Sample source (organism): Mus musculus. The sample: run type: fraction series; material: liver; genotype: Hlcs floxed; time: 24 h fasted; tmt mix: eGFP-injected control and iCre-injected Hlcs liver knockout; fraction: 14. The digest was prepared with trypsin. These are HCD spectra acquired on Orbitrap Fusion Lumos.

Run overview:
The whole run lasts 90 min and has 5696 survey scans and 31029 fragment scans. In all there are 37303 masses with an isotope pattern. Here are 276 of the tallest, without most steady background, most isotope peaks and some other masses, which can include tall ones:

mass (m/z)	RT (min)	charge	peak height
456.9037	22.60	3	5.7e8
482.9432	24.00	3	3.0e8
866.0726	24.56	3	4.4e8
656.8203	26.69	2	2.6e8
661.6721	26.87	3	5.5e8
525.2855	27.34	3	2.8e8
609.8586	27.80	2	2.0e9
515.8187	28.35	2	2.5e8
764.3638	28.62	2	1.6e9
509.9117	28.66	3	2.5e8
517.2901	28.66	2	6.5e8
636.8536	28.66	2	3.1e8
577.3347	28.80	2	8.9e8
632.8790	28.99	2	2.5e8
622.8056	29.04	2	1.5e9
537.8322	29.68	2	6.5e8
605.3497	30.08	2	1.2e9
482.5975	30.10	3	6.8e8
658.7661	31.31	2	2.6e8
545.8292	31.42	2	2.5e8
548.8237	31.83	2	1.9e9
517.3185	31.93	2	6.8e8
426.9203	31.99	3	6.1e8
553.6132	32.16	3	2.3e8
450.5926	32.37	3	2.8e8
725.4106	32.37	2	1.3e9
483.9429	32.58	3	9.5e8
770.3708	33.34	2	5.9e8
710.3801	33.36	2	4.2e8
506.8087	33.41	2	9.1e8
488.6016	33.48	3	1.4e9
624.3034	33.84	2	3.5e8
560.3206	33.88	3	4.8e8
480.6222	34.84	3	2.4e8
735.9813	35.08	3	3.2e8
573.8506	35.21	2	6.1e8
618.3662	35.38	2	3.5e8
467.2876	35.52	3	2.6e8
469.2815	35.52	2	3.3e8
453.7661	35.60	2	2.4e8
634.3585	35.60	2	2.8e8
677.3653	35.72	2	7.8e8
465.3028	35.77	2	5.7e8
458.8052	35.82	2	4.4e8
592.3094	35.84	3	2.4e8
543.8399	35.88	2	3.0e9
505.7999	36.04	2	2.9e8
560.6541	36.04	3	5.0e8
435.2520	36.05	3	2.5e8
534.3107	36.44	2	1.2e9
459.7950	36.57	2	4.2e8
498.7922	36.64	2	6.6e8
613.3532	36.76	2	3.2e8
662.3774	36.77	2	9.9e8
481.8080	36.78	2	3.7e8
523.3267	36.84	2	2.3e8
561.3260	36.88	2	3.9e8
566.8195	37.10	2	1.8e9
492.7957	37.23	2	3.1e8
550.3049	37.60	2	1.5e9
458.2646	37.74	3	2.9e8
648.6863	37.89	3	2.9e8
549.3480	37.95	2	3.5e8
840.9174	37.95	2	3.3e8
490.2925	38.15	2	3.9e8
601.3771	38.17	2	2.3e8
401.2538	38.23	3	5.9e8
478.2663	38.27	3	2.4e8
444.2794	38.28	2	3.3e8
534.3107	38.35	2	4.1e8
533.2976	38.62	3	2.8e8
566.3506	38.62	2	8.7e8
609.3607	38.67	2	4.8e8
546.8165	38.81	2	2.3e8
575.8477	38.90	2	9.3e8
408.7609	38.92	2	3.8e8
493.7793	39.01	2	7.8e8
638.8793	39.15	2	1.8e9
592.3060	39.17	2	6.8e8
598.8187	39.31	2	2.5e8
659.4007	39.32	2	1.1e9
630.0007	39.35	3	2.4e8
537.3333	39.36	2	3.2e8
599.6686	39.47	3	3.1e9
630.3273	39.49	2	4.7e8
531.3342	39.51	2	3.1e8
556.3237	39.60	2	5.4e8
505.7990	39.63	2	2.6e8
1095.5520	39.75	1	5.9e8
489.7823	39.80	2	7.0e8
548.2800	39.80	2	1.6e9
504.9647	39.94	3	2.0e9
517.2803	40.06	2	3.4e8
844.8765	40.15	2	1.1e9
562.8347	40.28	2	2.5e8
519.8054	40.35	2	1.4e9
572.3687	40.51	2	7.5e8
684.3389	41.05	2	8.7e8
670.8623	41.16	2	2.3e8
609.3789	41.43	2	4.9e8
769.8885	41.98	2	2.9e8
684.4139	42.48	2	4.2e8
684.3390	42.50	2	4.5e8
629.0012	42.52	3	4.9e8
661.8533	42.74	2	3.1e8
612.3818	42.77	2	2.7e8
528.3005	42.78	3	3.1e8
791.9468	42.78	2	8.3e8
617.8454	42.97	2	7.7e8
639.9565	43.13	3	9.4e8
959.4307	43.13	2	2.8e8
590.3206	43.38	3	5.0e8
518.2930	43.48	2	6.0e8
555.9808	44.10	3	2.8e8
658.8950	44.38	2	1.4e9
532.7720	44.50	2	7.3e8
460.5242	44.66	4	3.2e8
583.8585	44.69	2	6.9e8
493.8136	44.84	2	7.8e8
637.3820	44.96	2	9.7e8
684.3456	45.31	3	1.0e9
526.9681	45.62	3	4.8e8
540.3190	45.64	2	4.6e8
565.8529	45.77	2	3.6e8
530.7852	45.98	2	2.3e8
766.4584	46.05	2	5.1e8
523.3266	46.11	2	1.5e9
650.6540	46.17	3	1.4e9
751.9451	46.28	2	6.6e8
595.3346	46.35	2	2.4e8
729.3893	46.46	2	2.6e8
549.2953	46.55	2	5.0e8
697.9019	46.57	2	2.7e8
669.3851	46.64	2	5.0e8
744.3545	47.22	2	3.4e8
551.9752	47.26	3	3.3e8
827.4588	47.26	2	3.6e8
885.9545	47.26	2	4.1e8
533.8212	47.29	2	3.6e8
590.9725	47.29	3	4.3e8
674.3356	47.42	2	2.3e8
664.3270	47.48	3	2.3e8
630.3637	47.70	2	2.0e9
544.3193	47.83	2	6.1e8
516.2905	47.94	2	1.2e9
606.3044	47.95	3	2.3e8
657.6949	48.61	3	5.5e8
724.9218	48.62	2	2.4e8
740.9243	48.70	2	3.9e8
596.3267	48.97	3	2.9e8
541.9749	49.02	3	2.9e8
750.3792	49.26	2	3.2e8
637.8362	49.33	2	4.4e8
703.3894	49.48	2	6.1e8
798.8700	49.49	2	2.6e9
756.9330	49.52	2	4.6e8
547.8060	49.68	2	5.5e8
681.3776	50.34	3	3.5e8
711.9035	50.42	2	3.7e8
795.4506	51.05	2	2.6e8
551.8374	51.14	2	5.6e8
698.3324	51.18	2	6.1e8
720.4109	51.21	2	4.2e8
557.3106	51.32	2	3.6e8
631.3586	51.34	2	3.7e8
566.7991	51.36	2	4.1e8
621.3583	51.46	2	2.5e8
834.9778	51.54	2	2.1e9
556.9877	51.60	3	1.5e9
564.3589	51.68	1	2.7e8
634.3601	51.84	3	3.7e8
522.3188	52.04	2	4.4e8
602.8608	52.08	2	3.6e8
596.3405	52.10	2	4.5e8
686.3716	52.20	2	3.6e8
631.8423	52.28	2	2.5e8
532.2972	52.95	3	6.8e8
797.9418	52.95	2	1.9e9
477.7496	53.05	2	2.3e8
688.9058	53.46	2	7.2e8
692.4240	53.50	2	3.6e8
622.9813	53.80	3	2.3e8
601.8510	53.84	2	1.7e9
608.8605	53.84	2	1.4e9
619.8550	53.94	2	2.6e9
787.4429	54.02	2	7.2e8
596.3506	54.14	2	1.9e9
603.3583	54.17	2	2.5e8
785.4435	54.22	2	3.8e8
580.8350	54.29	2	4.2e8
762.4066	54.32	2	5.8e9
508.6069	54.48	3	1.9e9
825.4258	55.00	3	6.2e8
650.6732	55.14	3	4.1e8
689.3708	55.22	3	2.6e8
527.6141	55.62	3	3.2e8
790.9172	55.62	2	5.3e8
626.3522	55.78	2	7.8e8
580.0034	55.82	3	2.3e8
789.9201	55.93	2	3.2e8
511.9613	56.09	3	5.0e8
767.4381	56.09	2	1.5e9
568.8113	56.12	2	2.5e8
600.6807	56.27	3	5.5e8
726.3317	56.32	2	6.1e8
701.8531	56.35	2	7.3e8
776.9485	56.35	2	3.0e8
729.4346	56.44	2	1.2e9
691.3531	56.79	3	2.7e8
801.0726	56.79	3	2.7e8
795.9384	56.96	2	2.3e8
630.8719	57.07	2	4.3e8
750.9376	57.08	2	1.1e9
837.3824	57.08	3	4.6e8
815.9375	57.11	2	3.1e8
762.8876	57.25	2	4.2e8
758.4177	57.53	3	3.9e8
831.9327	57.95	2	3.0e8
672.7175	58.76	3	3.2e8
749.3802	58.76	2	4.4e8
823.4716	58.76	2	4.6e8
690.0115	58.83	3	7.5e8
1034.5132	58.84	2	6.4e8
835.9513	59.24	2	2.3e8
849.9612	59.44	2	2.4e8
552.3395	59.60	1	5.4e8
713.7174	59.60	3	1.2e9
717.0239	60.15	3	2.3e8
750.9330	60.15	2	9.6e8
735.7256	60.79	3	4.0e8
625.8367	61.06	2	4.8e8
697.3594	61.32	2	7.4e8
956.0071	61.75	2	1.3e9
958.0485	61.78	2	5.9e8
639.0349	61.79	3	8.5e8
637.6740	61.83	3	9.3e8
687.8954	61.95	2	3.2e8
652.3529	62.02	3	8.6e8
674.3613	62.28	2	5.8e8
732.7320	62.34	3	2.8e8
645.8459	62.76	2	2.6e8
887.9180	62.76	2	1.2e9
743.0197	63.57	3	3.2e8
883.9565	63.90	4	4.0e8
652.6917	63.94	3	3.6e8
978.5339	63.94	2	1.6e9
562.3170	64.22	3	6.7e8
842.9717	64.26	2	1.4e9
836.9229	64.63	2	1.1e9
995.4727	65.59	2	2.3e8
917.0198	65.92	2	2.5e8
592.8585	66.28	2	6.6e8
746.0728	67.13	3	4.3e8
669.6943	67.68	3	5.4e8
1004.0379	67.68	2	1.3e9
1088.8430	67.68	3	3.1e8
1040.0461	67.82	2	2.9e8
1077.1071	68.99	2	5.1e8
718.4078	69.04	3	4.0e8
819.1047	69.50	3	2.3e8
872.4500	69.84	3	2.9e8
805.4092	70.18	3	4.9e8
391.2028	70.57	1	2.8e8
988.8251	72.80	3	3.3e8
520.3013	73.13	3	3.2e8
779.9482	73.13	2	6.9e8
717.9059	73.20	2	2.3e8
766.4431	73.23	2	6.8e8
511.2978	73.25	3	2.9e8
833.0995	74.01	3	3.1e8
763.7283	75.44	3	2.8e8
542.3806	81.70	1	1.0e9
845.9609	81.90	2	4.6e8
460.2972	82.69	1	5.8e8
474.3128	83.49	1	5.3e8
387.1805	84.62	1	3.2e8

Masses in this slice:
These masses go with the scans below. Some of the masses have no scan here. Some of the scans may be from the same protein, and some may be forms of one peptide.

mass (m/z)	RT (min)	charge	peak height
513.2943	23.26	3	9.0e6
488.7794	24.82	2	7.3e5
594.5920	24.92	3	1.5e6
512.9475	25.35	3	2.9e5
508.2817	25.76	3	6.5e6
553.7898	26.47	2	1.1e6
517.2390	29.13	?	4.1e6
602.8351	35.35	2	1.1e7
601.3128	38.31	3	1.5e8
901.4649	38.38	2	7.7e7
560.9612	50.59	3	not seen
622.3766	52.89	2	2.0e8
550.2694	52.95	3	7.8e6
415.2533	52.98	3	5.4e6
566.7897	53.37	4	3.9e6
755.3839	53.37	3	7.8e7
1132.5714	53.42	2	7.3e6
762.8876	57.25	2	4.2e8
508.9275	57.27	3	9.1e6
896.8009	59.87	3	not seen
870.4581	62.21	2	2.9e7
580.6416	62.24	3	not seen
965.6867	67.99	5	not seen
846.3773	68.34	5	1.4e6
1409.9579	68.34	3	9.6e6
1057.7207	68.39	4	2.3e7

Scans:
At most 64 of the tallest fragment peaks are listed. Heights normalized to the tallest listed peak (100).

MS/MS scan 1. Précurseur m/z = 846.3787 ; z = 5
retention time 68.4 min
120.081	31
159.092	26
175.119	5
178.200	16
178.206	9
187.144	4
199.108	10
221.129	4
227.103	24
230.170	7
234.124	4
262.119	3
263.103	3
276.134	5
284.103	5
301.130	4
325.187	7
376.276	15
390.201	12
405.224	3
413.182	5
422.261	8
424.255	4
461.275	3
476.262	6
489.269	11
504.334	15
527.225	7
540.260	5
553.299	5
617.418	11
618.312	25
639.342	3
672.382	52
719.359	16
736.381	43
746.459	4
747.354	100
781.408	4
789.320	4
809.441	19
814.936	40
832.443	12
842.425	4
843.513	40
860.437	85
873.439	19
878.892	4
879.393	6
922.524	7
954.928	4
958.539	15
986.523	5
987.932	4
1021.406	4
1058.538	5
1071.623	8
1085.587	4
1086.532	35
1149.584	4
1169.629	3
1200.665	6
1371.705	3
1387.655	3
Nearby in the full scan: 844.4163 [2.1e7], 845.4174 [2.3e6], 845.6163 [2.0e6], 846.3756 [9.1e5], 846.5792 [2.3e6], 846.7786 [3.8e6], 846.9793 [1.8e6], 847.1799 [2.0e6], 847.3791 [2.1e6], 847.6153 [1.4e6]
Top candidate: [+229.1629]-C[+57.0215]VEELPEWNFDGSSTFQSEGSNSDM[+15.9949]YLHPVAM[+15.9949]FR
Reliability: 0.90
Also possible: none
Peak assignments: y1 +R 175.119; y4 +AM[+15.9949]F 540.260; y6 +PV 736.381; y7 +H 873.439; y8 +L 986.523; y9 +Y 1149.584; y15^2 878.892; b1 +[+229.1629]-C[+57.0215] 390.201; b2 +V 489.269; b3 +E 618.312; b4 +E 747.354; b5 +L 860.437; b7 +PE 1086.532; y3-64 405.224; y4-64 476.262; y4-17^2 262.119; y6-64 672.382; y6-17 719.359; y7-64 809.441; y8-64 922.524; y9-64 1085.587; b5-18 842.425; a2 461.275; a5 832.443; a7 1058.538; internal PE-28 199.108; internal PE 227.103; internal FD 263.103; internal FQ 276.134; internal WN 301.130; internal PEW 413.182; internal PEWN 527.225; internal PEWNFD 789.320; imm F 120.081; imm W 159.092; cleaved tag 230.170; y15^2 isotope 879.393

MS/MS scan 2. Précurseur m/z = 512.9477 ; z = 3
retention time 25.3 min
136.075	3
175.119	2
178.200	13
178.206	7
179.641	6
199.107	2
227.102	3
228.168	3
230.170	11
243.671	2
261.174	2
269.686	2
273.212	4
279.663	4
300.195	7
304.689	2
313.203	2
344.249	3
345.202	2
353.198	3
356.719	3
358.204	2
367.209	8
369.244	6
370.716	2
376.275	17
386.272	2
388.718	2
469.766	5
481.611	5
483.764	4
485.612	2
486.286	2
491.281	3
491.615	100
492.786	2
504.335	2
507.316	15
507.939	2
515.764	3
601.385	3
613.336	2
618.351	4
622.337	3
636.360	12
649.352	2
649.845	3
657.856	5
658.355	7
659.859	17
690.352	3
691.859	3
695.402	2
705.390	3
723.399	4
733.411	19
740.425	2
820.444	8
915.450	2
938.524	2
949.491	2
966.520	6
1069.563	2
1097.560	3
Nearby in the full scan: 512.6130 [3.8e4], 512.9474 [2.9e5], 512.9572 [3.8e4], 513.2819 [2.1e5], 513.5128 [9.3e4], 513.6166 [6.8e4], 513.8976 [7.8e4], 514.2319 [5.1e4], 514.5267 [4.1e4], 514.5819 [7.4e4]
Top candidate: [+229.1629]-RPM[+15.9949]SSPEMK[+229.1629]
Reliability: 0.99
Also possible: none
Peak assignments: y1 +K[+229.1629] 376.275; y2 +M 507.316; y3 +E 636.360; y4 +P 733.411; y4^2 367.209; y5 +S 820.444; b1 +[+229.1629]-R 386.272; b7^2 515.764; y3-18 618.351; y4-18^2 358.204; b3-17 613.336; b5-64 740.425; b7-64 966.520; b8-64 1097.560; parent-64^3 491.615; cleaved tag 230.170

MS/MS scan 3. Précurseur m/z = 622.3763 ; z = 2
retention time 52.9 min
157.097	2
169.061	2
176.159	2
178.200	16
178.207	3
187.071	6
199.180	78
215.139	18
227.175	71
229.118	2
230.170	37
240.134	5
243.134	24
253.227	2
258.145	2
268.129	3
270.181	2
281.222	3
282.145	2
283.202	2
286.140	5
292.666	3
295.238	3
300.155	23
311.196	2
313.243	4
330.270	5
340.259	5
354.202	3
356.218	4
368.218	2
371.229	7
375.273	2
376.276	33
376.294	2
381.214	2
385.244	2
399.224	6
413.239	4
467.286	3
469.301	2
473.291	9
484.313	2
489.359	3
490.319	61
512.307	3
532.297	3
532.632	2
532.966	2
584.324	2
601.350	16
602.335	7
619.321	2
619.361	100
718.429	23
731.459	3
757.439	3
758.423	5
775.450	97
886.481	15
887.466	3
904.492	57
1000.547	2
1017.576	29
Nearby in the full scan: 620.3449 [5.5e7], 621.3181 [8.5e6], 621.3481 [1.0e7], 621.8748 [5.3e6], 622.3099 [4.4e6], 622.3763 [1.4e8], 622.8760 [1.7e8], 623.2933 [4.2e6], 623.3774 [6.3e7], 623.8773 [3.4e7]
Top candidate: LLLEGVENK[+229.1629]
Reliability: 0.99
Also possible: none
Peak assignments: y1 +K[+229.1629] 376.276; y2 +N 490.319; y3 +E 619.361; y4 +V 718.429; y5 +G 775.450; y6 +E 904.492; y7 +L 1017.576; b2 +LL 227.175; b3 +L 340.259; b4 +E 469.301; y2-17 473.291; y3-18 601.350; y3-17 602.335; y5-18 757.439; y5-17 758.423; y6-18 886.481; y6-17 887.466; y7-17 1000.547; a2 199.180; internal GV 157.097; internal EG-18 169.061; internal EG 187.071; internal LE-28 215.139; internal VE 229.118; internal LE 243.134; internal EGV-18 268.129; internal LEG-18 282.145; internal EGV 286.140; internal LEG 300.155; internal LLE 356.218; internal LEGV 399.224; internal LLEG 413.239; cleaved tag 230.170

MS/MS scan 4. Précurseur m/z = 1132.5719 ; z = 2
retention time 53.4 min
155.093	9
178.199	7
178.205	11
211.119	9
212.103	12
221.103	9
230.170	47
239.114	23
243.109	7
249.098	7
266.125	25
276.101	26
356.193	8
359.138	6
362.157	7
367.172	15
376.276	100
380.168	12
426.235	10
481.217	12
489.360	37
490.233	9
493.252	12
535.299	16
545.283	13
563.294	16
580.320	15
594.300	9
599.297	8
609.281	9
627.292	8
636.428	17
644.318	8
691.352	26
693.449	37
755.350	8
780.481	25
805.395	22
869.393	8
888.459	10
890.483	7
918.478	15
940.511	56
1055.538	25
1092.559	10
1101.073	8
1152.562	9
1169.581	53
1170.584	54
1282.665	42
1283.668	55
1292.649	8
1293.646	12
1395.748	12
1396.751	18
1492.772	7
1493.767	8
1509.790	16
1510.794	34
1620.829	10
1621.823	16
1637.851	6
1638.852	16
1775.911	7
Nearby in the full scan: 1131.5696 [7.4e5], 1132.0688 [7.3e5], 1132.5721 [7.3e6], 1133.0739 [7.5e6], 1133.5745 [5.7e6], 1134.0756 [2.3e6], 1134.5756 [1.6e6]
Top candidate: GAM[+15.9949]ITHQNIINDC[+57.0215]SGFIK[+229.1629]
Reliability: 0.99
Also possible: none
Peak assignments: y1 +K[+229.1629] 376.276; y2 +I 489.360; y3 +F 636.428; y4 +G 693.449; y5 +S 780.481; y6 +C[+57.0215] 940.511; y7 +D 1055.538; y8 +N 1169.581; y9 +I 1282.665; y10 +I 1395.748; y11 +N 1509.790; y12 +Q 1637.851; b3 +GAM[+15.9949] 276.101; b5 +IT 490.233; b6 +H 627.292; b7 +Q 755.350; b8 +N 869.393; y8-17 1152.562; y11-17 1492.772; y12-17 1620.829; b3-64 212.103; b5-64 426.235; b6-64 563.294; b6-18 609.281; b7-64 691.352; b8-64 805.395; b9-64 918.478; a6 599.297; internal TH-28 211.119; internal TH-18 221.103; internal TH 239.114; internal QN 243.109; internal HQ 266.125; internal QNI 356.193; internal THQ 367.172; internal HQN 380.168; internal THQN 481.217; internal HQNI 493.252; cleaved tag 230.170; y8 isotope 1170.584; y9 isotope 1283.668; y10 isotope 1396.751; y11-17 isotope 1493.767; y12-17 isotope 1621.823

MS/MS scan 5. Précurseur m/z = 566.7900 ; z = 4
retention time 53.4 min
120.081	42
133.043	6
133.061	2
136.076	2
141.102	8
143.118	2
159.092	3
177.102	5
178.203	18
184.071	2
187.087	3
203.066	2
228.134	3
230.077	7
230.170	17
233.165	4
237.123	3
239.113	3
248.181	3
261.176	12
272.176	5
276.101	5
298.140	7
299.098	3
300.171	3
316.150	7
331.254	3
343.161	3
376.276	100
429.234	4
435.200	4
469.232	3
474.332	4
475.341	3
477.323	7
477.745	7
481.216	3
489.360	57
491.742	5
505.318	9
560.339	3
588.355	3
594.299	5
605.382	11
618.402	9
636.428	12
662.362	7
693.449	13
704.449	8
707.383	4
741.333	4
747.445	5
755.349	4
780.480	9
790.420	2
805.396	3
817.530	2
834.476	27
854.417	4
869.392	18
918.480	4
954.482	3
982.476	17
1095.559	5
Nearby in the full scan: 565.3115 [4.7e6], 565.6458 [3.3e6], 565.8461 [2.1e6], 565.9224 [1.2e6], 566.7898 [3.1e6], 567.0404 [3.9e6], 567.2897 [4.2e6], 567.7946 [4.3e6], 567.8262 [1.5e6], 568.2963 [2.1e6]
The same neutral mass as scan 4, at another charge and at about the same time. Shared peaks include scan 4's b3, b7, b8, y1, y2, y3, y4 and y5.
Top candidate: GAM[+15.9949]ITHQNIINDC[+57.0215]SGFIK[+229.1629]
Reliability: 0.99
Also possible: none
Peak assignments: y1 +K[+229.1629] 376.276; y2 +I 489.360; y3 +F 636.428; y4 +G 693.449; y5 +S 780.480; b3 +GAM[+15.9949] 276.101; b7 755.349; b8 +N 869.392; b8^2 435.200; b9 +I 982.476; b9^2 491.742; b10 +I 1095.559; b8-64 805.396; b9-64 918.480; a9 954.482; internal NI 228.134; internal ND 230.077; internal TH 239.113; internal IND 343.161; internal THQN 481.216; imm F 120.081; imm C(cam) 133.043; cleaved tag 230.170

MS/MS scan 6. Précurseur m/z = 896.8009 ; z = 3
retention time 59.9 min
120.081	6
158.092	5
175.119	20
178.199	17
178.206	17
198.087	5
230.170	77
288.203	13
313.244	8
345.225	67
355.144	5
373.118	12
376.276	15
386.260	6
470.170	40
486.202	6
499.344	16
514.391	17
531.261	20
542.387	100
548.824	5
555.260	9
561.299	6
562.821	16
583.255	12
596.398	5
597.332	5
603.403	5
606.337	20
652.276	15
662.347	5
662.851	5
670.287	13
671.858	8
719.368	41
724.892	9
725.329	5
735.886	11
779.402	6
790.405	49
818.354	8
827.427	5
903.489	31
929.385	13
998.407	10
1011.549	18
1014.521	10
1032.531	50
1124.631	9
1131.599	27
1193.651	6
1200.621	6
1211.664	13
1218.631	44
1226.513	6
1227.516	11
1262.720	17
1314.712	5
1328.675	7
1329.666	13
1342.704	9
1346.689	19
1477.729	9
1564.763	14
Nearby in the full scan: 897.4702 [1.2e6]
Top candidate: ALK[+229.1629]PPC[+57.0215]DLSMQSVEIAGTTDGIR
Reliability: 0.99
Also possible: none
Peak assignments: y1 +R 175.119; y2 +I 288.203; y3 +G 345.225; y5 +TD 561.299; y6 +T 662.347; y7 +G 719.368; y8 +A 790.405; y9 +I 903.489; y10 +E 1032.531; y11 +V 1131.599; y12 +S 1218.631; y13 +Q 1346.689; y14 +M 1477.729; y15 +S 1564.763; b3 +ALK[+229.1629] 542.387; b7 1011.549; b8 +L 1124.631; b8^2 562.821; b9 +S 1211.664; b9^2 606.337; b10 +M 1342.704; b10^2 671.858; b11^2 +Q 735.886; b12^2 +S 779.402; y1-17 158.092; y10-18 1014.521; y12-18 1200.621; y13-18 1328.675; y13-17 1329.666; b9-18 1193.651; b9-18^2 597.332; b10-18^2 662.851; a3 514.391; a10 1314.712; internal PPC[+57.0215] 355.144; internal PC[+57.0215]D 373.118; internal PPC[+57.0215]D 470.170; internal PC[+57.0215]DL 486.202; internal PPC[+57.0215]DL 583.255; internal PPC[+57.0215]DLS 670.287; cleaved tag 230.170

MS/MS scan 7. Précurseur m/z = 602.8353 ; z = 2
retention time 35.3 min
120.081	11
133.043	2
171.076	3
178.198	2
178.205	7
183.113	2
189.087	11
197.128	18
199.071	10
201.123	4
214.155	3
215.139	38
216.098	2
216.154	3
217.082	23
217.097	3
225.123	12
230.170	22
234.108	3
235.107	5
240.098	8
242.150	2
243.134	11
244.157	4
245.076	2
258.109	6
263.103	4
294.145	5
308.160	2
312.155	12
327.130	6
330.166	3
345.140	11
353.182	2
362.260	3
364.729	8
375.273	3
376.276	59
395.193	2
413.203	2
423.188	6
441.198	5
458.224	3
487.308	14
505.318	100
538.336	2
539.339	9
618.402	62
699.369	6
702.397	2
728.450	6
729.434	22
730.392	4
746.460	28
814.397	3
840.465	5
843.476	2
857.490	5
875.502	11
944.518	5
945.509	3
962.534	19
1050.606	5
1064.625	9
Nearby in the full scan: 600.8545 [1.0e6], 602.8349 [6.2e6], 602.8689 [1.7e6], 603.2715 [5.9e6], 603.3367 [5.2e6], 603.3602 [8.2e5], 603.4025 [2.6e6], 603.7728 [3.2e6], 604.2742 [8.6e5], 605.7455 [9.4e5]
Top candidate: ELSEQIEK[+229.1629]
Reliability: 0.99
Also possible: none
Peak assignments: y1 +K[+229.1629] 376.276; y2 +E 505.318; y3 +I 618.402; y4 +Q 746.460; y5 +E 875.502; y6 +S 962.534; b2 +EL 243.134; b3 +S 330.166; y2-18 487.308; y4-18 728.450; y4-17 729.434; y4-18^2 364.729; y5-18 857.490; y6-18 944.518; y6-17 945.509; b2-18 225.123; b3-18 312.155; b4-18 441.198; a2 215.139; internal LS-18 183.113; internal SE-28 189.087; internal SE-18 199.071; internal LS 201.123; internal QI-28 214.155; internal SE 217.082; internal EQ-18 240.098; internal QI 242.150; internal EQ 258.109; internal SEQ-18 327.130; internal SEQ 345.140; internal LSEQ 458.224; cleaved tag 230.170

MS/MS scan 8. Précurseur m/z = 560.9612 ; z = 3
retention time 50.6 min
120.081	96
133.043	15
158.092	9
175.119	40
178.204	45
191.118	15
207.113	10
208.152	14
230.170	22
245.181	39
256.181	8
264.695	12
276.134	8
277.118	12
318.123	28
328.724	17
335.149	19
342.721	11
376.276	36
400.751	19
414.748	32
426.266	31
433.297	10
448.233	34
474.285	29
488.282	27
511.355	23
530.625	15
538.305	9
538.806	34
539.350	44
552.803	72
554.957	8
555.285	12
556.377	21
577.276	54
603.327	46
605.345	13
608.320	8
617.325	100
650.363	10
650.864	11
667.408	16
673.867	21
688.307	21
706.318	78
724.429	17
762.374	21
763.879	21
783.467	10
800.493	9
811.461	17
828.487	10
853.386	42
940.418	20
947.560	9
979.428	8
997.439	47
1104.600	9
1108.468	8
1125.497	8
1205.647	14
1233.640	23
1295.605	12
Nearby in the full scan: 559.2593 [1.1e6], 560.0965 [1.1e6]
Top candidate: [+229.1629]-RGLQGSFEELC[+57.0215]R
Reliability: 0.99
Also possible: none
Peak assignments: y1 +R 175.119; y2 +C[+57.0215] 335.149; y3 +L 448.233; y4 +E 577.276; y5 +E 706.318; y6 +F 853.386; y7 +S 940.418; y8 +G 997.439; y9 +Q 1125.497; y11 +GL 1295.605; b3 +[+229.1629]-RGL 556.377; b4^2 +Q 342.721; b6 +GS 828.487; b6^2 414.748; b7^2 +F 488.282; b8 +E 1104.600; b8^2 552.803; b9 +E 1233.640; b9^2 617.325; b10^2 +L 673.867; y1-17 158.092; y2-17 318.123; y5-18 688.307; y8-18 979.428; y9-17 1108.468; b2-17 426.266; b3-17 539.350; b4-17 667.408; b5-17 724.429; b6-17 811.461; b9-18^2 608.320; a6 800.493; a9 1205.647; parent-18^3 554.957; parent-17^3 555.285; internal FE 277.118; imm F 120.081; imm C(cam) 133.043; cleaved tag 230.170

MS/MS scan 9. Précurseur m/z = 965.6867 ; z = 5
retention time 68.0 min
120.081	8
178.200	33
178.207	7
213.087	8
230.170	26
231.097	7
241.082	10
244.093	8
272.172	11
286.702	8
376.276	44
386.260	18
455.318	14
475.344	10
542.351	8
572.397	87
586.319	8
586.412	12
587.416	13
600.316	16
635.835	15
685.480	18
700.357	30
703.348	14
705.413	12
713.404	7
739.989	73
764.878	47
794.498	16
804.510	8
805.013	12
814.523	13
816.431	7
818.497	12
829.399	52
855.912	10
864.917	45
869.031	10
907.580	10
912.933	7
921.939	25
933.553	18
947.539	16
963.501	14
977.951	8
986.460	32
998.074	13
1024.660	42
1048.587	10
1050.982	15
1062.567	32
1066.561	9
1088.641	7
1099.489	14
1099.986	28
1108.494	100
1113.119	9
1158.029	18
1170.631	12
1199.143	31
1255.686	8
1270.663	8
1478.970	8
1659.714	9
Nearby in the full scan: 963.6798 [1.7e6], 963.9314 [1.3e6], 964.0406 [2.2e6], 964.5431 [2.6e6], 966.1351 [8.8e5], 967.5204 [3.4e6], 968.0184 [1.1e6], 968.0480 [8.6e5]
Top candidate: [+229.1629]-LQAYLEDHAEEEANEEDVLGDETEEEEPK[+229.1629]PIELPVK[+229.1629]
Reliability: 0.99
Also possible: none
Peak assignments: y1 +K[+229.1629] 376.276; y2 +V 475.344; y3 +P 572.397; y3^2 286.702; y4 +L 685.480; y5 +E 814.523; y7 +PI 1024.660; y9 +PK[+229.1629] 1478.970; y9^2 739.989; y10^2 +E 804.510; y11^2 +E 869.031; y12^2 +E 933.553; y13^2 +E 998.074; y15^2 +ET 1113.119; y16^2 +D 1170.631; y17^2 +G 1199.143; y18^2 +L 1255.686; b3 +[+229.1629]-LQA 542.351; b4 +Y 705.413; b5 +L 818.497; b6 +E 947.539; b7 +D 1062.567; b8^2 +H 600.316; b9 +A 1270.663; b9^2 635.835; b10^2 +E 700.357; b11^2 +E 764.878; b12^2 +E 829.399; b13^2 +A 864.917; b14^2 +N 921.939; b15^2 +E 986.460; b16^2 +E 1050.982; b17^2 +D 1108.494; b18^2 +V 1158.029; b13-18^2 855.912; b14-18^2 912.933; b15-17^2 977.951; b17-18^2 1099.489; b17-17^2 1099.986; internal ET-18 213.087; internal ET 231.097; internal NE 244.093; internal PK[+229.1629] 455.318; internal EEPK[+229.1629] 713.404; internal PK[+229.1629]PIE 794.498; internal PK[+229.1629]PIEL 907.580; cleaved tag 230.170; y10^2 isotope 805.013

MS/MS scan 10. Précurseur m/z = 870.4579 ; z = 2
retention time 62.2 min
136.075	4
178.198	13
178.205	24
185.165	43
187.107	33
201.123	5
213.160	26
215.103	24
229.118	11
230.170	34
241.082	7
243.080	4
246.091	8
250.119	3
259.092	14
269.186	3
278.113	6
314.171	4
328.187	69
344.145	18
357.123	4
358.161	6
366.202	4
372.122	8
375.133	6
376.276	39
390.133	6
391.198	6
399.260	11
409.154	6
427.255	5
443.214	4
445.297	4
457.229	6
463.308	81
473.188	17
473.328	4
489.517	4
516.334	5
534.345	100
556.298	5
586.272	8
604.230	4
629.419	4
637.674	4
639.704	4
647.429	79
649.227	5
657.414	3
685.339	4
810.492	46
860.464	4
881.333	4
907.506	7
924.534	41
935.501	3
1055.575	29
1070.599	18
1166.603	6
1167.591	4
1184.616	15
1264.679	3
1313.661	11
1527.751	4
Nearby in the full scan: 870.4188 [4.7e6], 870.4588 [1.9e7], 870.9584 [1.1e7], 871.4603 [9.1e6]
Top candidate: LVDVEEMNYLASK[+229.1629]
Reliability: 0.99
Also possible: none
Peak assignments: y1 +K[+229.1629] 376.276; y2 +S 463.308; y3 +A 534.345; y4 +L 647.429; y5 +Y 810.492; y6 +N 924.534; y7 +M 1055.575; y8 +E 1184.616; y9 +E 1313.661; y11 +DV 1527.751; b2 +LV 213.160; b3 +D 328.187; b4 +V 427.255; b5 +E 556.298; b6 +E 685.339; y2-18 445.297; y3-18 516.334; y4-18 629.419; y6-17 907.506; y8-18 1166.603; y8-17 1167.591; a2 185.165; a4 399.260; internal VD-28 187.107; internal VE-28 201.123; internal VD 215.103; internal VE 229.118; internal EE-18 241.082; internal MN 246.091; internal NY-28 250.119; internal EE 259.092; internal NY 278.113; internal VDV 314.171; internal DVE 344.145; internal EMN-18 357.123; internal VEE 358.161; internal EEM-18 372.122; internal EMN 375.133; internal EEM 390.133; internal NYL 391.198; internal MNY 409.154; internal VDVE 443.214; internal DVEE 473.188; imm Y 136.075; cleaved tag 230.170

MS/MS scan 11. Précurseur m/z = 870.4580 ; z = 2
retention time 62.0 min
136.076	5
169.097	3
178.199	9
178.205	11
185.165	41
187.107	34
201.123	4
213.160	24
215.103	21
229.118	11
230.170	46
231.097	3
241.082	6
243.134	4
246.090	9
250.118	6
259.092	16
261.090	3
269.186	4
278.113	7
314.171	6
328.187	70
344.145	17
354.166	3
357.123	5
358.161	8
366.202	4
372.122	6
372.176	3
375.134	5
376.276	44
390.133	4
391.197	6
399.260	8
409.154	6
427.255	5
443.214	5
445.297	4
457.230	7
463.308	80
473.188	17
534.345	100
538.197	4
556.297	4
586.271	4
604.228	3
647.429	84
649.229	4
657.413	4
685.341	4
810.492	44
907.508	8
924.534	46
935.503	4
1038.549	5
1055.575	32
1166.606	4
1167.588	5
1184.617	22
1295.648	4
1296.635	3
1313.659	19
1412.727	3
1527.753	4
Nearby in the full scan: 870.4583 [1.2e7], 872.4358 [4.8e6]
The same precursor as scan 10 and at about the same time. The peaks in common include that scan's y3, y4, y5, y6, y7, y8, y9 and y11.
Top candidate: LVDVEEMNYLASK[+229.1629]
Reliability: 0.99
Also possible: none
Peak assignments: y1 +K[+229.1629] 376.276; y2 +S 463.308; y3 +A 534.345; y4 +L 647.429; y5 +Y 810.492; y6 +N 924.534; y7 +M 1055.575; y8 +E 1184.617; y9 +E 1313.659; y10 +V 1412.727; y11 +D 1527.753; b2 +LV 213.160; b3 +D 328.187; b4 +V 427.255; b5 +E 556.297; b6 +E 685.341; y2-18 445.297; y6-17 907.508; y7-17 1038.549; y8-18 1166.606; y8-17 1167.588; y9-18 1295.648; y9-17 1296.635; a2 185.165; a4 399.260; internal VD-28 187.107; internal VE-28 201.123; internal VD 215.103; internal VE 229.118; internal EE-28 231.097; internal EE-18 241.082; internal MN 246.090; internal NY-28 250.118; internal EE 259.092; internal EM 261.090; internal NY 278.113; internal VDV 314.171; internal DVE 344.145; internal EMN-18 357.123; internal VEE 358.161; internal EEM-18 372.122; internal EMN 375.134; internal EEM 390.133; internal NYL 391.197; internal MNY 409.154; internal VDVE 443.214; internal DVEE 473.188; internal EMNY 538.197; imm Y 136.076; cleaved tag 230.170

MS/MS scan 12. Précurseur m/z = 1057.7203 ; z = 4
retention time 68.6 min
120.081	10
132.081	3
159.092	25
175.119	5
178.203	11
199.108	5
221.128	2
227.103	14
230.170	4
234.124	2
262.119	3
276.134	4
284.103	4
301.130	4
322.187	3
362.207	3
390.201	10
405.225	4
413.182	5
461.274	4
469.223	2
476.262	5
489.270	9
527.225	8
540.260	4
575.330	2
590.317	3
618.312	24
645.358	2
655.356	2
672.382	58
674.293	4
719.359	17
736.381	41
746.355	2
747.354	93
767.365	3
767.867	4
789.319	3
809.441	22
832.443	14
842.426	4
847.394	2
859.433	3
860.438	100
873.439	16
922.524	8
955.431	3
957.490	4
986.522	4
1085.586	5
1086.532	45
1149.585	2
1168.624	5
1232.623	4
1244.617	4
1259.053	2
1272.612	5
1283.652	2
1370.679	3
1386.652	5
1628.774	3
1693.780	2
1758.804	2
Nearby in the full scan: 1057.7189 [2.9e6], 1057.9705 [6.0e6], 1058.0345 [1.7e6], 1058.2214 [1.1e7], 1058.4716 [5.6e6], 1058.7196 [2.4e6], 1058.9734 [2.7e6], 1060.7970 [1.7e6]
The same neutral mass as scan 1, at another charge and at about the same time. Shared peaks include scan 1's b5, b7, y1, y4, y6, y7, y8 and y9.
Top candidate: [+229.1629]-C[+57.0215]VEELPEWNFDGSSTFQSEGSNSDM[+15.9949]YLHPVAM[+15.9949]FR
Reliability: 0.99
Also possible: none
Peak assignments: y1 +R 175.119; y2 +F 322.187; y3 +M[+15.9949] 469.223; y4 +A 540.260; y6 +PV 736.381; y7 +H 873.439; y8 +L 986.522; y9 +Y 1149.585; b1 +[+229.1629]-C[+57.0215] 390.201; b2 +V 489.270; b3 +E 618.312; b4 +E 747.354; b5 +L 860.438; b6 +P 957.490; b7 +E 1086.532; b8 +W 1272.612; b9 +N 1386.652; y3-64 405.225; y4-64 476.262; y4-17^2 262.119; y5-64 575.330; y6-64 672.382; y6-17 719.359; y7-64 809.441; y8-64 922.524; y9-64 1085.586; y10-64 1232.623; b5-18 842.426; a1 362.207; a2 461.274; a3 590.317; a5 832.443; a8 1244.617; internal PE-28 199.108; internal PE 227.103; internal FQ 276.134; internal WN 301.130; internal PEW 413.182; internal PEWN 527.225; internal PEWNF 674.293; internal PEWNFD 789.319; imm F 120.081; imm W 159.092; cleaved tag 230.170

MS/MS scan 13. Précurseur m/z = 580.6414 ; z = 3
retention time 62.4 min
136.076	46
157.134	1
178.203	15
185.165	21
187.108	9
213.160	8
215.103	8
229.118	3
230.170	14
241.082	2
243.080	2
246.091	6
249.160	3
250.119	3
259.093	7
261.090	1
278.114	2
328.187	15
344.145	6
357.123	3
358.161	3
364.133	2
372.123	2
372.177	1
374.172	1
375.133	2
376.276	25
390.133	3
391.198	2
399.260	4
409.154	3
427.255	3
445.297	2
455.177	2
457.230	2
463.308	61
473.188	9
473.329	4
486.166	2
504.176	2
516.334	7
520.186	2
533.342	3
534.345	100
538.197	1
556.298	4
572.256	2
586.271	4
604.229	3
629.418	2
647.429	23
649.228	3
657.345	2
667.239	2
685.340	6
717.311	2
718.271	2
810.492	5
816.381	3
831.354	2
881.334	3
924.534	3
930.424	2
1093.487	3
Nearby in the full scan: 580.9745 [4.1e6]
The same neutral mass as scan 11, in a different charge state and at about the same time. The peaks in common include scan 11's b5, b6, y1, y2, y3, y4, y5 and y6.
Top candidate: LVDVEEMNYLASK[+229.1629]
Reliability: 0.99
Also possible: none
Peak assignments: y1 +K[+229.1629] 376.276; y2 +S 463.308; y3 +A 534.345; y4 +L 647.429; y5 +Y 810.492; y6 +N 924.534; b2 +LV 213.160; b3 +D 328.187; b4 +V 427.255; b5 +E 556.298; b6 +E 685.340; b7 +M 816.381; b8 +N 930.424; b9 +Y 1093.487; y2-18 445.297; y3-18 516.334; y4-18 629.418; a2 185.165; a4 399.260; a6 657.345; internal VD-28 187.108; internal VD 215.103; internal VE 229.118; internal EE-18 241.082; internal EM-18 243.080; internal MN 246.091; internal NY-28 250.119; internal EE 259.093; internal EM 261.090; internal NY 278.114; internal DVE 344.145; internal EMN-18 357.123; internal VEE 358.161; internal EEM-18 372.123; internal EMN 375.133; internal EEM 390.133; internal NYL 391.198; internal MNY 409.154; internal DVEE 473.188; internal EEMN 504.176; internal EMNY 538.197; imm Y 136.076; cleaved tag 230.170

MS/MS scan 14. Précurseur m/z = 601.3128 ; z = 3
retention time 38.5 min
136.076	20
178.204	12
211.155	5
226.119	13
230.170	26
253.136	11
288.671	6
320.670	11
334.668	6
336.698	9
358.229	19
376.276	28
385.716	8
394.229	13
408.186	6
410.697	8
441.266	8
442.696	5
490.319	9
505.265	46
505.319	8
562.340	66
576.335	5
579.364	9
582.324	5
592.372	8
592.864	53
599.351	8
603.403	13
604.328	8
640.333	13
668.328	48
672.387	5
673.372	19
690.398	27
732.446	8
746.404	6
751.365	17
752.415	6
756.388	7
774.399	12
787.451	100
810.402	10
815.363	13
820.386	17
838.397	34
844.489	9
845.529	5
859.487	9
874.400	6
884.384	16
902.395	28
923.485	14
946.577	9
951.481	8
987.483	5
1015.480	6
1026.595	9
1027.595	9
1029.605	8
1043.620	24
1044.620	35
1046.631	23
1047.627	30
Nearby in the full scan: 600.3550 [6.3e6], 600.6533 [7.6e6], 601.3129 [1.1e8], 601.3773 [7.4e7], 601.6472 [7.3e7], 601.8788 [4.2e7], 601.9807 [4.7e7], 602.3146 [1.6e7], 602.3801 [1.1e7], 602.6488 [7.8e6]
Top candidate: [+229.1629]-QM[+15.9949]YM[+15.9949]SLPQGEK[+229.1629]
Reliability: 0.99
Also possible: none
Peak assignments: y1 +K[+229.1629] 376.276; y2 +E 505.319; y3 +G 562.340; y4 +Q 690.398; y5 +P 787.451; y5^2 394.229; b1 +[+229.1629]-Q 358.229; b2 +M[+15.9949] 505.265; b3 +Y 668.328; b4 +M[+15.9949] 815.363; b5 +S 902.395; b6 +L 1015.480; y4-18 672.387; y4-17 673.372; y4-18^2 336.698; y5-17^2 385.716; b2-64 441.266; b3-64 604.328; b4-64 751.365; b5-64 838.397; b5-18 884.384; b6-64 951.481; a3 640.333; a5 874.400; a6 987.483; internal PQ 226.119; imm Y 136.076; cleaved tag 230.170

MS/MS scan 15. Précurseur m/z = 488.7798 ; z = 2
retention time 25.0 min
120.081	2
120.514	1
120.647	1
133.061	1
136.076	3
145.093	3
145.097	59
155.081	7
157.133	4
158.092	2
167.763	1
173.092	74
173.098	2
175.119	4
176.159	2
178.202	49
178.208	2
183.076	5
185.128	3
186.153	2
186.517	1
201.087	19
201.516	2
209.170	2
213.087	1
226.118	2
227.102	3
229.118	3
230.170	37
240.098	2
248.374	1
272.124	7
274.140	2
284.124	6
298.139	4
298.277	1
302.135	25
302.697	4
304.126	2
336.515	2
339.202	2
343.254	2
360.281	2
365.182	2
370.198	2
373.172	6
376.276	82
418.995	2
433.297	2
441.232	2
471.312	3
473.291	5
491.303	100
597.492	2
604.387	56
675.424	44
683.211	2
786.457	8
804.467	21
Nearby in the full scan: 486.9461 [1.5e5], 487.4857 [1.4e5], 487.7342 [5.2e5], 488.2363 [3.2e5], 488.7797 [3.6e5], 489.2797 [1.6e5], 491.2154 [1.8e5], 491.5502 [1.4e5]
Top candidate: TAEALDK[+229.1629]
Reliability: 0.98
Also possible: none
Peak assignments: y1 +K[+229.1629] 376.276; y2 +D 491.303; y3 +L 604.387; y4 +A 675.424; y5 +E 804.467; b2 +TA 173.092; b3 +E 302.135; b4 +A 373.172; y2-18 473.291; y5-18 786.457; b2-18 155.081; b3-18 284.124; a2 145.097; a3 274.140; internal AL-28 157.133; internal AE-18 183.076; internal AL 185.128; internal AE 201.087; internal LD 229.118; internal AEA 272.124; cleaved tag 230.170

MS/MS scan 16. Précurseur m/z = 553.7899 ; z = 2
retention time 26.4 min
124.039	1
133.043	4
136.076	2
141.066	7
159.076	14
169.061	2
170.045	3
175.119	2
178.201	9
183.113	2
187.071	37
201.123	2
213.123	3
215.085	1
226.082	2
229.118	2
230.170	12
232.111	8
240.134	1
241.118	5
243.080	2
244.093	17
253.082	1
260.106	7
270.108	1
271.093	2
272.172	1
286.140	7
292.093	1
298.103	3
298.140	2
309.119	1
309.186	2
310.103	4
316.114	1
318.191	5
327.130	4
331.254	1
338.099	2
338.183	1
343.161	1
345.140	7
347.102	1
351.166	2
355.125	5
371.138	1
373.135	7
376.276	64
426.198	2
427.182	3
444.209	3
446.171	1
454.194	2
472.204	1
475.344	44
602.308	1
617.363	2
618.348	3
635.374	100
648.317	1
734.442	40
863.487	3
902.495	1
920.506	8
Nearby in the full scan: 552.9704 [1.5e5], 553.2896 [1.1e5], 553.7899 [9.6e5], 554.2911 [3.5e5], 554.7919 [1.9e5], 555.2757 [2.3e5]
Top candidate: GEGEVC[+57.0215]VK[+229.1629]
Reliability: 0.99
Also possible: none
Peak assignments: y1 +K[+229.1629] 376.276; y2 +V 475.344; y3 +C[+57.0215] 635.374; y4 +V 734.442; y5 +E 863.487; y6 +G 920.506; b2 +GE 187.071; b3 +G 244.093; b4 +E 373.135; b5 +V 472.204; y3-18 617.363; y3-17 618.348; y6-18 902.495; b2-18 169.061; b3-18 226.082; b4-18 355.125; b5-18 454.194; a2 159.076; a4 345.140; a5 444.209; internal EV-28 201.123; internal EV 229.118; internal VC[+57.0215]-28 232.111; internal VC[+57.0215] 260.106; internal GEV 286.140; internal EGE-18 298.103; internal EGE 316.114; internal GEVC[+57.0215] 446.171; imm C(cam) 133.043; cleaved tag 230.170

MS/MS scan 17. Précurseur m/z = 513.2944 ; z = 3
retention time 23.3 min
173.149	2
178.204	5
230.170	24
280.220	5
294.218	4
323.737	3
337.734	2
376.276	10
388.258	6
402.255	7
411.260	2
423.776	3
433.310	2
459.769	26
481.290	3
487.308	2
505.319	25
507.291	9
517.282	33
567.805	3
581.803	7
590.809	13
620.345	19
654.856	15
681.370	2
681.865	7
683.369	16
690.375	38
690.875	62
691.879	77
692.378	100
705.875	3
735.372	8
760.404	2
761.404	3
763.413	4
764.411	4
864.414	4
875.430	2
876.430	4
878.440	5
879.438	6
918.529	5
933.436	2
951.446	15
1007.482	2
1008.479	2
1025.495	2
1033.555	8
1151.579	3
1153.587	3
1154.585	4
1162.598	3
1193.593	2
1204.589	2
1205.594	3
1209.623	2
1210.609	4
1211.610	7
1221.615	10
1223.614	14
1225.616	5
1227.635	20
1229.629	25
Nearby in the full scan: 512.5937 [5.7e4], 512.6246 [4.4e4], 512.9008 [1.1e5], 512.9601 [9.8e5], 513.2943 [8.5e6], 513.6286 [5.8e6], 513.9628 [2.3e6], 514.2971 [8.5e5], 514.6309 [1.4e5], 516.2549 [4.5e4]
Top candidate: [+229.1629]-K[+229.1629]SEDDEK[+229.1629]
Reliability: 0.99
Also possible: none
Peak assignments: y1 +K[+229.1629] 376.276; y2 +E 505.319; y3 +D 620.345; y4 +D 735.372; y5 +E 864.414; y6 +S 951.446; b1^2 +[+229.1629]-K[+229.1629] 294.218; b2^2 +S 337.734; b3^2 +E 402.255; b4 +D 918.529; b4^2 459.769; b5 +D 1033.555; b5^2 517.282; b6 +E 1162.598; b6^2 581.803; y2-18 487.308; y6-18 933.436; parent-18^3 507.291; cleaved tag 230.170

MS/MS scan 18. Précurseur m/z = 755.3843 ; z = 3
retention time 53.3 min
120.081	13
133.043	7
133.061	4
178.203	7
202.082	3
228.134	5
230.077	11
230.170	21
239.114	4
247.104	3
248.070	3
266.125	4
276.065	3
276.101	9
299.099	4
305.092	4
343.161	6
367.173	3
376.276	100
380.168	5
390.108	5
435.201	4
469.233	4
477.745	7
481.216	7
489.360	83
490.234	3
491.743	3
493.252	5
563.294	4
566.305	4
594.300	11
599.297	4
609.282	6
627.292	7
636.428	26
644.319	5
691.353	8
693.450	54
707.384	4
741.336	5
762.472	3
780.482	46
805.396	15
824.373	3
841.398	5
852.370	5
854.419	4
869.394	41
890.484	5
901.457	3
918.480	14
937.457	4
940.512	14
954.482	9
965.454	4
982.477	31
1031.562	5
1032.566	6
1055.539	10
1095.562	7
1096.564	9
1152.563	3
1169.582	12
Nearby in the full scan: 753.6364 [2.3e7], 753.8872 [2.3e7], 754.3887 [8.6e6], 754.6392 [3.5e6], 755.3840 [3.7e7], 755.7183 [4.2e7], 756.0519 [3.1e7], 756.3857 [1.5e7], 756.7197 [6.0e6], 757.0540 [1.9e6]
Same neutral mass as scan 5, in a different charge state and at about the same time. The peaks in common include that scan's b9, b9^2, b10, y1, y2, y3, y4 and y5.
Top candidate: GAM[+15.9949]ITHQNIINDC[+57.0215]SGFIK[+229.1629]
Reliability: 0.98
Also possible: none
Peak assignments: y1 +K[+229.1629] 376.276; y2 +I 489.360; y3 +F 636.428; y4 +G 693.450; y5 +S 780.482; y6 +C[+57.0215] 940.512; y7 +D 1055.539; y8 +N 1169.582; b3 +GAM[+15.9949] 276.101; b5 +IT 490.234; b6 +H 627.292; b8 +QN 869.394; b8^2 435.201; b9 +I 982.477; b9^2 491.743; b10 +I 1095.562; y5-18 762.472; y8-17 1152.563; b6-64 563.294; b6-18 609.282; b7-64 691.353; b8-64 805.396; b8-17 852.370; b9-64 918.480; b9-17 965.454; b10-64 1031.562; a6 599.297; a8 841.398; a9 954.482; internal ND-28 202.082; internal NI 228.134; internal ND 230.077; internal TH 239.114; internal C[+57.0215]S 248.070; internal HQ 266.125; internal DC[+57.0215] 276.065; internal C[+57.0215]SG 305.092; internal IND 343.161; internal THQ 367.173; internal HQN 380.168; internal NDC[+57.0215] 390.108; internal THQN 481.216; internal HQNI 493.252; imm F 120.081; imm C(cam) 133.043; cleaved tag 230.170; b10-64 isotope 1032.566; b10 isotope 1096.564

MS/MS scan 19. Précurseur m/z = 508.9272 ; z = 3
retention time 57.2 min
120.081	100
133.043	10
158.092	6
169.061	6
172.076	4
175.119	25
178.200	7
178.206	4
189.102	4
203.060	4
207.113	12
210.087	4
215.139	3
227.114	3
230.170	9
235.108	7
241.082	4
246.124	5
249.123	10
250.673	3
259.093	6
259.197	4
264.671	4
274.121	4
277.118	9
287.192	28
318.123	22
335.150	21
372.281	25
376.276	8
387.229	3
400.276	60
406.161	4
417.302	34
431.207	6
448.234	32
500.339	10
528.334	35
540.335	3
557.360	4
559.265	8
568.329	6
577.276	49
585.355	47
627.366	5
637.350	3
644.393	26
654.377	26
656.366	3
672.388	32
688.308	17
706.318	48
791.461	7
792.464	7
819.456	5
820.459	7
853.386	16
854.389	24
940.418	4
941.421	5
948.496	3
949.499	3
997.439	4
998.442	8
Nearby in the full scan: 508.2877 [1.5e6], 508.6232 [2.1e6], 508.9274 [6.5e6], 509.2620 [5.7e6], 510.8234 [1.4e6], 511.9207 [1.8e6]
Compared with scan 8, the neutral mass is about 156.10 Da lighter. Recurring here: scan 8's y1, y2, y3, y4, y5, y6, y7 and y8. Moved by the same mass: that scan's b3 to 400.276 (b2 here), b6 to 672.388 (b5 here), b8 to 948.496 (b7 here).
Top candidate: [+229.1629]-GLQGSFEELC[+57.0215]R
Reliability: 0.99
Also possible: none
Peak assignments: y1 +R 175.119; y2 +C[+57.0215] 335.150; y3 +L 448.234; y4 +E 577.276; y5 +E 706.318; y6 +F 853.386; y7 +S 940.418; y8 +G 997.439; b1 +[+229.1629]-G 287.192; b2 +L 400.276; b3 +Q 528.334; b4 +G 585.355; b5 +S 672.388; b6 +F 819.456; b7 +E 948.496; y1-17 158.092; y2-17 318.123; y3-17 431.207; y4-18 559.265; y5-18 688.308; b4-17 568.329; b5-18 654.377; a1 259.197; a2 372.281; a3 500.339; a4 557.360; a5 644.393; a6 791.461; internal SF-28 207.113; internal SF 235.108; internal EE-18 241.082; internal FE-28 249.123; internal EE 259.093; internal LC[+57.0215] 274.121; internal FE 277.118; internal FEE 406.161; imm F 120.081; imm C(cam) 133.043; cleaved tag 230.170; a6 isotope 792.464; y7 isotope 941.421; b7 isotope 949.499

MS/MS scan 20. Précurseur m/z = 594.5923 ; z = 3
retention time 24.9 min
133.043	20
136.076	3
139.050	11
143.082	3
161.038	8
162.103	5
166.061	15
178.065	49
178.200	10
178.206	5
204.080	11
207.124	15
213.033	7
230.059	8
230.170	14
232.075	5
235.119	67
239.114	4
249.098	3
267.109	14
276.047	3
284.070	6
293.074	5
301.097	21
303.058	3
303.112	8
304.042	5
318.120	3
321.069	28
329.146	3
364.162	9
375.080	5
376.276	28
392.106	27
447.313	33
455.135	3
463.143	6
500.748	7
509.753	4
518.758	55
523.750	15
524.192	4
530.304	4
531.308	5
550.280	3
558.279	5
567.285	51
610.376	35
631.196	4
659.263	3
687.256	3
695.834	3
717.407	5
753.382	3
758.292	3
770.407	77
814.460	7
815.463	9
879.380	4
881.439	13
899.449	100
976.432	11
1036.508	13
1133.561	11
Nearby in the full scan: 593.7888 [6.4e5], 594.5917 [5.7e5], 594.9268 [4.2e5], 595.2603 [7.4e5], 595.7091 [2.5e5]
Top candidate: C[+57.0215]C[+57.0215]AAADPHEC[+57.0215]YAK[+229.1629]
Reliability: 0.99
Also possible: none
Peak assignments: y1 +K[+229.1629] 376.276; y2 +A 447.313; y3 +Y 610.376; y4 +C[+57.0215] 770.407; y5 +E 899.449; y6 +H 1036.508; y6^2 518.758; y7 +P 1133.561; y7^2 567.285; y10^2 +AAD 695.834; b2 +C[+57.0215]C[+57.0215] 321.069; b3 +A 392.106; b4 +A 463.143; y4-17 753.382; y5-18 881.439; y6-18^2 509.753; y7-18^2 558.279; b2-18 303.058; b6-18 631.196; a1 133.043; a2 293.074; internal AA 143.082; internal C[+57.0215]A-28 204.080; internal PH-28 207.124; internal C[+57.0215]A 232.075; internal PH 235.119; internal HE-28 239.114; internal HE-18 249.098; internal HE 267.109; internal C[+57.0215]AA 303.112; internal AAAD 329.146; internal PHE 364.162; internal PHEC[+57.0215] 524.192; internal PHEC[+57.0215]Y 687.256; internal PHEC[+57.0215]YA 758.292; imm Y 136.076; cleaved tag 230.170

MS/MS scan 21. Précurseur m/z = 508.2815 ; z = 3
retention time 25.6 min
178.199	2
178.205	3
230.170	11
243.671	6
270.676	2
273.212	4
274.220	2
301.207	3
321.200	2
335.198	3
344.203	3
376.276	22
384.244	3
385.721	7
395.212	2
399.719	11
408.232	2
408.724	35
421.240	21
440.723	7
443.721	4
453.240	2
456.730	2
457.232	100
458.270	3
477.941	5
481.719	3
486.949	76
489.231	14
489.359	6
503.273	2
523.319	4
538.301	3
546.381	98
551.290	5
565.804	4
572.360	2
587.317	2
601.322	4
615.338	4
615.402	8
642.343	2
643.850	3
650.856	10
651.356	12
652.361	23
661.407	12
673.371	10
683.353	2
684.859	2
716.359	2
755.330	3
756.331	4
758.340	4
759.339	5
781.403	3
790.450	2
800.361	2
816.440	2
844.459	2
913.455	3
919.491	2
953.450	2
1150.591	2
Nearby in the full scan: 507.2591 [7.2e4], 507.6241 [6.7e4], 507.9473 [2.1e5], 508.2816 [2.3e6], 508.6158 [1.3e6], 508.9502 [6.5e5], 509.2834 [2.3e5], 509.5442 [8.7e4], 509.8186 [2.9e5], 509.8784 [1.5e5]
Top candidate: [+229.1629]-AM[+15.9949]REEN[+0.9840]GLK[+229.1629]
Reliability: 0.99
Also possible: none
Peak assignments: y1 +K[+229.1629] 376.276; y2 +L 489.359; y3 +G 546.381; y4 +N[+0.9840] 661.407; y5 +E 790.450; y6 +E 919.491; y7^2 +R 538.301; b1 +[+229.1629]-A 301.207; b6^2 489.231; b2-64 384.244; b3-17 587.317; b4-17 716.359; b6-64 913.455; a1 273.212; parent-64^3 486.949; cleaved tag 230.170

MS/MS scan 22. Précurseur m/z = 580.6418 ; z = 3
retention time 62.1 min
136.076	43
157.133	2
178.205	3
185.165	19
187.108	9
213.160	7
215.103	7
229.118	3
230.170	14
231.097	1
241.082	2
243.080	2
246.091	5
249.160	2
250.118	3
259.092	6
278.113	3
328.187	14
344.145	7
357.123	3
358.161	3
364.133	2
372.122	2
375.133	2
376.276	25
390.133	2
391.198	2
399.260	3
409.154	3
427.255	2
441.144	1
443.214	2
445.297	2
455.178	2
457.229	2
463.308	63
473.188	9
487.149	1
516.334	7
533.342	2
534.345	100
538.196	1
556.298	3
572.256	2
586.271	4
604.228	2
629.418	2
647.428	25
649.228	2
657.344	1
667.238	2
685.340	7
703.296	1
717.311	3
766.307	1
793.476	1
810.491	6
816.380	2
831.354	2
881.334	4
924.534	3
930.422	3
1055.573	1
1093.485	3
The same precursor as scan 13 and at about the same time. The peaks in common include that scan's b8, b9, y1, y2, y3, y4, y5 and y6.
Top candidate: LVDVEEMNYLASK[+229.1629]
Reliability: 0.99
Also possible: none
Peak assignments: y1 +K[+229.1629] 376.276; y2 +S 463.308; y3 +A 534.345; y4 +L 647.428; y5 +Y 810.491; y6 +N 924.534; y7 +M 1055.573; b2 +LV 213.160; b3 +D 328.187; b4 +V 427.255; b5 +E 556.298; b6 +E 685.340; b7 +M 816.380; b8 +N 930.422; b9 +Y 1093.485; y2-18 445.297; y3-18 516.334; y4-18 629.418; a2 185.165; a4 399.260; a6 657.344; internal VD-28 187.108; internal VD 215.103; internal VE 229.118; internal EE-28 231.097; internal EE-18 241.082; internal MN 246.091; internal NY-28 250.118; internal EE 259.092; internal NY 278.113; internal DVE 344.145; internal EMN-18 357.123; internal VEE 358.161; internal EEM-18 372.122; internal EMN 375.133; internal EEM 390.133; internal NYL 391.198; internal MNY 409.154; internal VDVE 443.214; internal DVEE 473.188; internal EMNY 538.196; imm Y 136.076; cleaved tag 230.170

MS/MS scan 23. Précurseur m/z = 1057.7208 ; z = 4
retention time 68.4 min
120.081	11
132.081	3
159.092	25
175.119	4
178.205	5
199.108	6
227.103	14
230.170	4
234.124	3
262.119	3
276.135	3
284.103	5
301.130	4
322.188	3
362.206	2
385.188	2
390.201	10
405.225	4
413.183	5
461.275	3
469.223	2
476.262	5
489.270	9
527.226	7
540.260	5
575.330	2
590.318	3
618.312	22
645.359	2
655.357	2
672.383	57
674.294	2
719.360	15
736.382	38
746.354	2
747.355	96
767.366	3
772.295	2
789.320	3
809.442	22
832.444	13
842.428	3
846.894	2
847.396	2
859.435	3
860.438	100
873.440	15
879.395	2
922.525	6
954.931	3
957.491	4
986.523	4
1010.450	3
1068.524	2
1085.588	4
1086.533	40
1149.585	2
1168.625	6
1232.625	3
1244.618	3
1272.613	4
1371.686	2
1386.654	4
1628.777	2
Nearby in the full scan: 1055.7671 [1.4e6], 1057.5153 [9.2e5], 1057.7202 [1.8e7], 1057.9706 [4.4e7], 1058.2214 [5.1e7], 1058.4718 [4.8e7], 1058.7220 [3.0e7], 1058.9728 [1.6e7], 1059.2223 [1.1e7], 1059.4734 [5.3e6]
Same precursor as scan 12 and at about the same time. The peaks in common include scan 12's y1, y2, y3, y4, y6, y7, y8 and y9.
Top candidate: [+229.1629]-C[+57.0215]VEELPEWNFDGSSTFQSEGSNSDM[+15.9949]YLHPVAM[+15.9949]FR
Reliability: 0.99
Also possible: none
Peak assignments: y1 +R 175.119; y2 +F 322.188; y3 +M[+15.9949] 469.223; y4 +A 540.260; y6 +PV 736.382; y7 +H 873.440; y8 +L 986.523; y9 +Y 1149.585; b1 +[+229.1629]-C[+57.0215] 390.201; b2 +V 489.270; b3 +E 618.312; b4 +E 747.355; b5 +L 860.438; b6 +P 957.491; b7 +E 1086.533; b8 +W 1272.613; b9 +N 1386.654; y3-64 405.225; y4-64 476.262; y4-17^2 262.119; y5-64 575.330; y6-64 672.383; y6-17 719.360; y7-64 809.442; y8-64 922.525; y9-64 1085.588; y10-64 1232.625; b5-18 842.428; b7-18 1068.524; a1 362.206; a2 461.275; a3 590.318; a5 832.444; a8 1244.618; internal PE-28 199.108; internal PE 227.103; internal FQ 276.135; internal WN 301.130; internal PEW 413.183; internal PEWN 527.226; internal PEWNF 674.294; internal PEWNFD 789.320; imm F 120.081; imm W 159.092; cleaved tag 230.170

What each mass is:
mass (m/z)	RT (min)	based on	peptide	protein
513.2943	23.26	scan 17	[+229.1629]-K[+229.1629]SEDDEK[+229.1629]	Sarnp
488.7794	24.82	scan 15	TAEALDK[+229.1629]	Acsl1
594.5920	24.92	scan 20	C[+57.0215]C[+57.0215]AAADPHEC[+57.0215]YAK[+229.1629]	ALB of Homo sapiens, a contaminant
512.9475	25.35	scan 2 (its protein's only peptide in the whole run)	[+229.1629]-RPM[+15.9949]SSPEMK[+229.1629]	Hcfc1 (rests on one peptide)
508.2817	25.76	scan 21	[+229.1629]-AM[+15.9949]REEN[+0.9840]GLK[+229.1629]	Glul
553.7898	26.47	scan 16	GEGEVC[+57.0215]VK[+229.1629]	Acsl1
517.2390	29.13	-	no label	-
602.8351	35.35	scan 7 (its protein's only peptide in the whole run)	ELSEQIEK[+229.1629]	Ezr (rests on one peptide)
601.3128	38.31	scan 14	[+229.1629]-QM[+15.9949]YM[+15.9949]SLPQGEK[+229.1629]	Glul
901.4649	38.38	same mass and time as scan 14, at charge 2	[+229.1629]-QM[+15.9949]YM[+15.9949]SLPQGEK[+229.1629]	Glul
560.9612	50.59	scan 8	[+229.1629]-RGLQGSFEELC[+57.0215]R	Acsl1
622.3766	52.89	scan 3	LLLEGVENK[+229.1629]	Acsl1
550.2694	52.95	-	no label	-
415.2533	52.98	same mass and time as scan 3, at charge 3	LLLEGVENK[+229.1629]	Acsl1
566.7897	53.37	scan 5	GAM[+15.9949]ITHQNIINDC[+57.0215]SGFIK[+229.1629]	Acsl1
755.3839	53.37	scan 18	GAM[+15.9949]ITHQNIINDC[+57.0215]SGFIK[+229.1629]	Acsl1
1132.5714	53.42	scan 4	GAM[+15.9949]ITHQNIINDC[+57.0215]SGFIK[+229.1629]	Acsl1
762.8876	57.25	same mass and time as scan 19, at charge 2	[+229.1629]-GLQGSFEELC[+57.0215]R	Acsl1
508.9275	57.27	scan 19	[+229.1629]-GLQGSFEELC[+57.0215]R	Acsl1
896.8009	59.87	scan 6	ALK[+229.1629]PPC[+57.0215]DLSMQSVEIAGTTDGIR	Acsl1
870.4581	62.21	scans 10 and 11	LVDVEEMNYLASK[+229.1629]	Acsl1
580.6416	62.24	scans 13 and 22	LVDVEEMNYLASK[+229.1629]	Acsl1
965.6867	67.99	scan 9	[+229.1629]-LQAYLEDHAEEEANEEDVLGDETEEEEPK[+229.1629]PIELPVK[+229.1629]	Sarnp
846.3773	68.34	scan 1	[+229.1629]-C[+57.0215]VEELPEWNFDGSSTFQSEGSNSDM[+15.9949]YLHPVAM[+15.9949]FR	Glul
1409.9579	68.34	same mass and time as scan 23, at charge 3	[+229.1629]-C[+57.0215]VEELPEWNFDGSSTFQSEGSNSDM[+15.9949]YLHPVAM[+15.9949]FR	Glul
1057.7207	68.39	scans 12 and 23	[+229.1629]-C[+57.0215]VEELPEWNFDGSSTFQSEGSNSDM[+15.9949]YLHPVAM[+15.9949]FR	Glul

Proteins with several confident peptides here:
- Scans 1, 12, 14, 21 and 23: 3 peptides of Glutamine synthetase (Glul, P15105). These scans cover residues 15-25, 53-86 and 260-268 of its 373 residues.
- Scans 3, 4, 5, 6, 8, 10, 11, 13, 15, 16, 18, 19 and 22: 8 peptides of Long-chain-fatty-acid--CoA ligase 1 (Acsl1, P41216). These scans cover residues 50-72, 209-217, 286-303, 492-512, 527-533 and 616-627 of its 699 residues.
- Scans 9 and 17: 2 peptides of SAP domain-containing ribonucleoprotein (Sarnp, Q9D1J3). These scans cover residues 38-73 and 167-173 of its 210 residues.